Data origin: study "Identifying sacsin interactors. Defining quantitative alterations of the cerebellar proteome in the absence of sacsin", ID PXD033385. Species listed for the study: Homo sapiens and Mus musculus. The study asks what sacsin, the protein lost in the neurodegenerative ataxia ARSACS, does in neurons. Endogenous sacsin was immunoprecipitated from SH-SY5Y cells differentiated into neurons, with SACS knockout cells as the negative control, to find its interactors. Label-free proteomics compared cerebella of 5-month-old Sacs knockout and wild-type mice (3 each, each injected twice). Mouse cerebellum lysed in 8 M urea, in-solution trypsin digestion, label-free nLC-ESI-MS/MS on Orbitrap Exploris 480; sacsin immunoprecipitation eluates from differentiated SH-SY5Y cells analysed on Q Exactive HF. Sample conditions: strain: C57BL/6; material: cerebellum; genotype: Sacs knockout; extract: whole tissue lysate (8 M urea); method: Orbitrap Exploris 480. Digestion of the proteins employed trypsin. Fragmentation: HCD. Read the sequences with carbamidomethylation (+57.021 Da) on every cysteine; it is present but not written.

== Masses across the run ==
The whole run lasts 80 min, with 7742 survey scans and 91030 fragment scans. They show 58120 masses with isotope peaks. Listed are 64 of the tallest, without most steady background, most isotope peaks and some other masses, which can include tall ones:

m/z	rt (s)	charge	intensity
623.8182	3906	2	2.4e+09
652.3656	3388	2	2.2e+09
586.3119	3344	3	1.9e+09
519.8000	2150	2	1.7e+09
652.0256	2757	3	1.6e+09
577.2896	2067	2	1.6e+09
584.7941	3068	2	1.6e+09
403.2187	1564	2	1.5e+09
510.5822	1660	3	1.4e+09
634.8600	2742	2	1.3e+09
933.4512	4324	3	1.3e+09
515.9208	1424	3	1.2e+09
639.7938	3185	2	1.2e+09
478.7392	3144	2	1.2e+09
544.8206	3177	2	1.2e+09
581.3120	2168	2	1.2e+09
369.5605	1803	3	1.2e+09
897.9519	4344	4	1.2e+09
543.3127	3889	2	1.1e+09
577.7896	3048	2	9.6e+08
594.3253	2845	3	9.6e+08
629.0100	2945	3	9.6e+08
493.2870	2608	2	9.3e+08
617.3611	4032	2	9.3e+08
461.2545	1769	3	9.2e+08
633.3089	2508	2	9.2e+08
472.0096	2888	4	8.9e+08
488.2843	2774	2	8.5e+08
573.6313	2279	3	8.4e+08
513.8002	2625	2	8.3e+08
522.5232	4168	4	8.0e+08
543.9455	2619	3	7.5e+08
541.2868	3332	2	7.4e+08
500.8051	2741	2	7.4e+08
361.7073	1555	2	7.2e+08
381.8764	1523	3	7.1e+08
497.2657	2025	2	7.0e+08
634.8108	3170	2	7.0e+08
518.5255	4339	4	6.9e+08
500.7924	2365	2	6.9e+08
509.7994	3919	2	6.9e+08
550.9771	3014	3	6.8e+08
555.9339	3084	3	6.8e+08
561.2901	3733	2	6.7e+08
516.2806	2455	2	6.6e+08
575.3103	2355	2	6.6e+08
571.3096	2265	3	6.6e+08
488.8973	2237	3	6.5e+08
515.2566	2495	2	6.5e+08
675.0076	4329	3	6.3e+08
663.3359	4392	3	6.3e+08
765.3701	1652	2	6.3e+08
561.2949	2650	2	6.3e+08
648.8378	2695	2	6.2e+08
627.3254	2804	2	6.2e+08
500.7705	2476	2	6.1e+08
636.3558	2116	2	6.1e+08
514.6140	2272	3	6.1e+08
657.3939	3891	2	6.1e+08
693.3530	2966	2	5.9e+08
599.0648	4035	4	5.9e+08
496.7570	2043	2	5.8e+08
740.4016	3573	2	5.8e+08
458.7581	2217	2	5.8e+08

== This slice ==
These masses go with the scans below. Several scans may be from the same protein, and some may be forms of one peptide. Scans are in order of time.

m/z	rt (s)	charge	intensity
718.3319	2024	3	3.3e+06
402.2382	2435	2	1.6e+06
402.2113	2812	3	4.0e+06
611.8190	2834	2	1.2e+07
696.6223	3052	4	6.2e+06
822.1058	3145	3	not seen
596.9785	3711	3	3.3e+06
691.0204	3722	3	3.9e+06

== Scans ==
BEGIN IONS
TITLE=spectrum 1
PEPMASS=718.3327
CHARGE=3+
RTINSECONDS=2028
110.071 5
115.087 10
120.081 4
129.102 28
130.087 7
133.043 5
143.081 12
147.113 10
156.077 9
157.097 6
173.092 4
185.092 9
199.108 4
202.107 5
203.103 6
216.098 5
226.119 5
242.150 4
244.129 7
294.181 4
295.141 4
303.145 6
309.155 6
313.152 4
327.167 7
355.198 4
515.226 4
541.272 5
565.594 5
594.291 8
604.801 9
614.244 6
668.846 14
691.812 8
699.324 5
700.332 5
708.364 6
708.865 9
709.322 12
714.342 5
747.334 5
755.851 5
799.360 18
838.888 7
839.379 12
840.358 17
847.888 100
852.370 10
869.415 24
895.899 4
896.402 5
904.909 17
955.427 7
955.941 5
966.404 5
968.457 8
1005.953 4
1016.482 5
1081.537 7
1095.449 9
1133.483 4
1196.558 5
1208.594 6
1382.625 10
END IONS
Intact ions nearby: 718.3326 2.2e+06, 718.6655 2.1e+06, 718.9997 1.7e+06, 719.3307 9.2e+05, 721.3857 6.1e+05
Fragment matches:
147.113,y1
294.181,y2
594.291,y5
709.322,y6
840.358,y7
968.457,y8
1081.537,y9
541.272,y9++
1196.558,y10
1382.625,y12
691.812,y12++
755.851,y13++
799.360,y14++
847.888,y15++
904.909,y16++
955.427,y17++
1005.953,y18++
143.081,b2
244.129,b3
129.102,y1-H2O
130.087,y1-NH3
747.334,y13-NH3++
838.888,y15-H2O++
839.379,y15-NH3++
895.899,y16-H2O++
896.402,y16-NH3++
226.119,b3-H2O
327.167,b4-H2O
115.087,a2
157.097,internal PS-CO
173.092,internal AT
185.092,internal PS
203.103,internal TT
216.098,internal TN
295.141,internal TNP-H2O
313.152,internal TNP
614.244,internal PSQGED
120.081,imm(F)
Candidate: AATTNPSQGEDLKMDEGNFK
Match confidence: high, 99%
From: Neural cell adhesion molecule 1 (Ncam1, P13595)

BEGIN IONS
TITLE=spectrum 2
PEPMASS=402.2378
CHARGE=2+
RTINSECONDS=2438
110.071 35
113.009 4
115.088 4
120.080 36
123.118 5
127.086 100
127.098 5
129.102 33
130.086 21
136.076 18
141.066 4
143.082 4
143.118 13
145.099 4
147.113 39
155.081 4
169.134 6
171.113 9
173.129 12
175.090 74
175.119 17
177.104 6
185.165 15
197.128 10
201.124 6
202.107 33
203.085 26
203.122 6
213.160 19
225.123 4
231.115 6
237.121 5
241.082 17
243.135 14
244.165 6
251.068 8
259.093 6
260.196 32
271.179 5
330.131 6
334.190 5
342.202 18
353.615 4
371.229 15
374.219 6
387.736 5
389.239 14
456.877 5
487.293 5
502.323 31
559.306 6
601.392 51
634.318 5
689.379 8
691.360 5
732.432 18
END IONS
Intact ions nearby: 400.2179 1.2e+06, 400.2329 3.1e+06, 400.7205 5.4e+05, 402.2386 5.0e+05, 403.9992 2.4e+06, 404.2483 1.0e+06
Fragment matches:
147.113,y1
260.196,y2
389.239,y3
502.323,y4
601.392,y5
732.432,y6
203.085,b2
129.102,y1-H2O
130.086,y1-NH3
371.229,y3-H2O
175.090,a2
342.202,internal VLE
Candidate: AMVLELK
Match confidence: high, 99%
From: NEDD8 ultimate buster 1 (Nub1, P54729)

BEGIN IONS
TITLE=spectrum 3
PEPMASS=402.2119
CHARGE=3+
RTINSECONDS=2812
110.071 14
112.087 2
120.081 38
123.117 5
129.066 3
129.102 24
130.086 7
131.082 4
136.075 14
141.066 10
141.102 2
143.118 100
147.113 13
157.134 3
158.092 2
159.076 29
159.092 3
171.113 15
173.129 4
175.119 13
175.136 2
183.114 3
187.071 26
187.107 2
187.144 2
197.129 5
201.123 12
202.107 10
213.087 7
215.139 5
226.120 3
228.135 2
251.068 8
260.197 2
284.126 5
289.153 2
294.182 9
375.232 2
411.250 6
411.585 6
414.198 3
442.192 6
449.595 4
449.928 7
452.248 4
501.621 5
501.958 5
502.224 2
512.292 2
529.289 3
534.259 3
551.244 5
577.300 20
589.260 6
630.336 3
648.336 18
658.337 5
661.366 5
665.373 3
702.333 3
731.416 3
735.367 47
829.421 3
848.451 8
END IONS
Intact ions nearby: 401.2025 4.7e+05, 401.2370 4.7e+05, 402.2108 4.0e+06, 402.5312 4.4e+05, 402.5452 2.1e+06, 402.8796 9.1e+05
Fragment matches:
147.113,y1
294.182,y2
577.300,y5
289.153,y5++
648.336,y6
735.367,y7
848.451,y8
171.113,b2
228.135,b3
129.102,y1-H2O
130.086,y1-NH3
452.248,b5-H2O
143.118,a2
131.082,internal SA-CO
141.066,internal SA-H2O
159.076,internal SA
173.129,internal IS-CO
183.114,internal IS-H2O
187.071,internal GE
201.123,internal IS
213.087,internal T[-18.0106]E
226.120,internal AAT[-18.0106]
284.126,internal AT[-18.0106]E
120.081,imm(F)
Candidate: GLGEISAAT[-18.0106]EFK
Match confidence: medium, 65%
Next best: GLGEISAATE[-18.0106]FK (very low, 25%)
The doubt is over which residue is modified.
From: Neural cell adhesion molecule 1 (Ncam1, P13595)

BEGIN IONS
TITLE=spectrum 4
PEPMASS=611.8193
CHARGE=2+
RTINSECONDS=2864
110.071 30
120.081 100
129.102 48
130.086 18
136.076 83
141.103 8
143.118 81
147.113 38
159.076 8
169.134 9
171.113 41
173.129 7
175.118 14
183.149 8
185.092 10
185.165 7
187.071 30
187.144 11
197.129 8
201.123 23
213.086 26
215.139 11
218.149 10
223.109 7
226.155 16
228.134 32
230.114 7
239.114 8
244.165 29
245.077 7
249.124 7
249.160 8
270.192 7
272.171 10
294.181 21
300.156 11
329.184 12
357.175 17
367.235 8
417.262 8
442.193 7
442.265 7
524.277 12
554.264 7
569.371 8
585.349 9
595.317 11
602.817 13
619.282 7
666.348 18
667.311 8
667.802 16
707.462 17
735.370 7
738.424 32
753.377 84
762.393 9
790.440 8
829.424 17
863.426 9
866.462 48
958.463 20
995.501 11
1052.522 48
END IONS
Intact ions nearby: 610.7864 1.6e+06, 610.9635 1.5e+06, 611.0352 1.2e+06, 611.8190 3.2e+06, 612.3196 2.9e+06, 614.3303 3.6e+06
Fragment matches:
147.113,y1
294.181,y2
524.277,y4
595.317,y5
666.348,y6
753.377,y7
866.462,y8
995.501,y9
1052.522,y10
171.113,b2
228.134,b3
357.175,b4
129.102,y1-H2O
130.086,y1-NH3
735.370,y7-H2O
143.118,a2
329.184,a4
602.817,prec-H2O++
159.076,internal SA
173.129,internal IS-CO
187.071,internal GE
201.123,internal IS
230.114,internal SAA
300.156,internal LGE
120.081,imm(F)
Candidate: GLGEISAATEFK
Match confidence: high, 99%
From: Neural cell adhesion molecule 1 (Ncam1, P13595)

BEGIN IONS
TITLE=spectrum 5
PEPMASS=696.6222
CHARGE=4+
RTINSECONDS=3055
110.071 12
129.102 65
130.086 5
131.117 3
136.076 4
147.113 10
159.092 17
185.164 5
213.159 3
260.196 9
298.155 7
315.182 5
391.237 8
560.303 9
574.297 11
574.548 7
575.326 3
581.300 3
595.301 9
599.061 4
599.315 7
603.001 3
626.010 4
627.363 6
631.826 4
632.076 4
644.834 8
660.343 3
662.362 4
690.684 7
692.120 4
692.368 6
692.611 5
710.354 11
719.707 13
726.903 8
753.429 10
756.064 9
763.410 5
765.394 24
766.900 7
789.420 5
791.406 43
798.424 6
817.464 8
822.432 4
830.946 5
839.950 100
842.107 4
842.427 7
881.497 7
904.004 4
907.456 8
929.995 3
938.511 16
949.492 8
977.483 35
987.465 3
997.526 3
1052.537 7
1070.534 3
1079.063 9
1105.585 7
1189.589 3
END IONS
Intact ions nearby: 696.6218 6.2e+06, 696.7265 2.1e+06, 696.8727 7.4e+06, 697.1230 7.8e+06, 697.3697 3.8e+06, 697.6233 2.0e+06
Fragment matches:
147.113,y1
260.196,y2
391.237,y3
627.363,y5
1070.534,y10
726.903,y13++
839.950,y15++
560.303,y15+++
904.004,y16++
603.001,y16+++
575.326,b5
662.362,b6
791.406,b7
977.483,b8
1105.585,b9
1079.063,b19++
719.707,b19+++
765.394,b20+++
798.424,b21+++
129.102,y1-H2O
130.086,y1-NH3
830.946,y15-H2O++
763.410,a7
949.492,a8
692.120,prec-H2O++++
692.368,prec-NH3++++
315.182,internal WK
110.071,imm(H)
136.076,imm(Y)
159.092,imm(W)
Candidate: YRALASEWKPEIRLPSGSDHVMLK
Match confidence: high, 99%
From: Neural cell adhesion molecule 1 (Ncam1, P13595)

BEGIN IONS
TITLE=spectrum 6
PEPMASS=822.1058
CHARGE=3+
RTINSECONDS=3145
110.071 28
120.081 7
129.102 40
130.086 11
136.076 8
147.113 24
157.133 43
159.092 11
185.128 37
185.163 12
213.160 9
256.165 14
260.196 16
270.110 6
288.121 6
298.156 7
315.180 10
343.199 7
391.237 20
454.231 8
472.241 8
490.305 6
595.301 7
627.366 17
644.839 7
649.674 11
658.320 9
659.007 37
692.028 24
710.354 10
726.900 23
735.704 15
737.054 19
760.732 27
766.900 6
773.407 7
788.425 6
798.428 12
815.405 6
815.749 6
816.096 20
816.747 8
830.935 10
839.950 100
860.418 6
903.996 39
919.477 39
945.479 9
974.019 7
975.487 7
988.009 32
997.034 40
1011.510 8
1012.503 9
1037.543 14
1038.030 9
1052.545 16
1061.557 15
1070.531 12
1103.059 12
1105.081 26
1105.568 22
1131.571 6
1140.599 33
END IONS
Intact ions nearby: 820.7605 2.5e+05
Relative to scan 5, the neutral mass is about 319.16 Da lighter. Shared peaks include scan 5's y1, y2, y3, y5, y10, y13++, y15++ and y16++. Shifted by that mass, divided by the ion's charge: that scan's b5 to 256.165 (b3 here), b6 to 343.199 (b4 here), b7 to 472.241 (b5 here), b8 to 658.320 (b6 here), b19++ to 919.477 (b17++ here).
Fragment matches:
147.113,y1
260.196,y2
391.237,y3
490.305,y4
627.366,y5
1070.531,y10
726.900,y13++
839.950,y15++
903.996,y16++
997.034,y17++
1061.557,y18++
1105.081,y19++
737.054,y19+++
1140.599,y20++
760.732,y20+++
798.428,y21+++
185.128,b2
256.165,b3
343.199,b4
472.241,b5
658.320,b6
1012.503,b9
919.477,b17++
988.009,b18++
1037.543,b19++
1103.059,b20++
129.102,y1-H2O
130.086,y1-NH3
830.935,y15-H2O++
1052.545,y18-H2O++
1131.571,y20-H2O++
454.231,b5-H2O
157.133,a2
816.096,prec-H2O+++
270.110,internal ASE-H2O
288.121,internal ASE
315.180,internal WK
110.071,imm(H)
159.092,imm(W)
Candidate: ALASEWKPEIRLPSGSDHVMLK
Match confidence: high, 99%
From: Neural cell adhesion molecule 1 (Ncam1, P13595)

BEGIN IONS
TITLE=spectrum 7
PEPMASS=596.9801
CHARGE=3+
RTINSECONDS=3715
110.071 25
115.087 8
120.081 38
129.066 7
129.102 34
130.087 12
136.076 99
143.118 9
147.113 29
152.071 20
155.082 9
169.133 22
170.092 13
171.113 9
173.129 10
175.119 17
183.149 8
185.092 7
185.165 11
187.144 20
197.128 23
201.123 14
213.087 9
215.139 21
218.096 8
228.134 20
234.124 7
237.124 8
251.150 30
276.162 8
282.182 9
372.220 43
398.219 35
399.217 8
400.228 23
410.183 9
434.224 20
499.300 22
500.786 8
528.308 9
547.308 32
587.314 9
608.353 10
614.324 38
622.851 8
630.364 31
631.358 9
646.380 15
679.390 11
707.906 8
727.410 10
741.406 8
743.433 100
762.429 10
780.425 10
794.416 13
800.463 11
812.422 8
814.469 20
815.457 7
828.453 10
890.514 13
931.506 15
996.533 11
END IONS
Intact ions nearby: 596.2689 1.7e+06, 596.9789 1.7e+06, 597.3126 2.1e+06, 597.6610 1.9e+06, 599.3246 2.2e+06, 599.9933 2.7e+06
Fragment matches:
175.119,y1
400.228,y4
499.300,y5
614.324,y6
727.410,y7
828.453,y8
228.134,b2
587.314,b5-H2O
136.076,imm(Y)
Candidate: VQYTLPDGSTLDVGPAR
Match confidence: fairly high, 85%
Next best: NMEGIVTIMGLKPETR (very low, 10%)
The evidence is split between these peptides.
From: Beta-centractin (Actr1b, Q8R5C5)

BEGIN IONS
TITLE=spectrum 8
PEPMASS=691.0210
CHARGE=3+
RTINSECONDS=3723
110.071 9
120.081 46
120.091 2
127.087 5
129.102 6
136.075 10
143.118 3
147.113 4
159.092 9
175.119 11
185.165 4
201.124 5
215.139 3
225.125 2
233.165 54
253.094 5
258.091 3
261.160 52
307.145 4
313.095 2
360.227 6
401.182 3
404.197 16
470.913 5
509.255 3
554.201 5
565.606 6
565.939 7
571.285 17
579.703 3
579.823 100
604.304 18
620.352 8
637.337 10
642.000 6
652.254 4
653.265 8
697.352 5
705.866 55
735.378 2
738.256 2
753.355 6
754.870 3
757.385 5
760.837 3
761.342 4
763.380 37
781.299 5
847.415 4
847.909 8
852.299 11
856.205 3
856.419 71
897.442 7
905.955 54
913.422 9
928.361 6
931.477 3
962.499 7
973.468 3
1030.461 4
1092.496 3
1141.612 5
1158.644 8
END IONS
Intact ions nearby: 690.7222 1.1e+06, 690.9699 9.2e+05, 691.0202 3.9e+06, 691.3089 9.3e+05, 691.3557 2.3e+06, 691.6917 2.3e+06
Fragment matches:
175.119,y1
620.352,y5
735.378,y6
1158.644,y10
579.823,y10++
637.337,y11++
705.866,y12++
763.380,y13++
571.285,y14+++
905.955,y15++
604.304,y15+++
962.499,y16++
642.000,y16+++
261.160,b2
360.227,b3
913.422,b7
931.477,y8-NH3
1141.612,y10-NH3
697.352,y12-NH3++
754.870,y13-NH3++
897.442,y15-NH3++
233.165,a2
253.094,internal DH
401.182,internal VWD
554.201,internal WDHD
110.071,imm(H)
120.081,imm(F)
159.092,imm(W)
Candidate: FLVWDHDPIGRDFIGQR
Match confidence: high, 99%
From: 1-phosphatidylinositol 4,5-bisphosphate phosphodiesterase eta-2 (Plch2, A2AP18)

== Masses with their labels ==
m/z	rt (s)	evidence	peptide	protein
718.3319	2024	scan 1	AATTNPSQGEDLKMDEGNFK	Ncam1
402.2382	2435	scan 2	AMVLELK	Nub1
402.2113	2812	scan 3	GLGEISAAT[-18.0106]EFK (site uncertain)	Ncam1
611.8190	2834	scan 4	GLGEISAATEFK	Ncam1
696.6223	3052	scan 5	YRALASEWKPEIRLPSGSDHVMLK	Ncam1
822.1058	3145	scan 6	ALASEWKPEIRLPSGSDHVMLK	Ncam1
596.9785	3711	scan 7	VQYTLPDGSTLDVGPAR	Actr1b
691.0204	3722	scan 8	FLVWDHDPIGRDFIGQR	Plch2

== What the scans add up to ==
- Scans 1, 3, 4, 5 and 6: 4 peptides of Neural cell adhesion molecule 1 (Ncam1, P13595). These scans cover residues 584-595, 639-662 and 1010-1029 of its 1115 residues.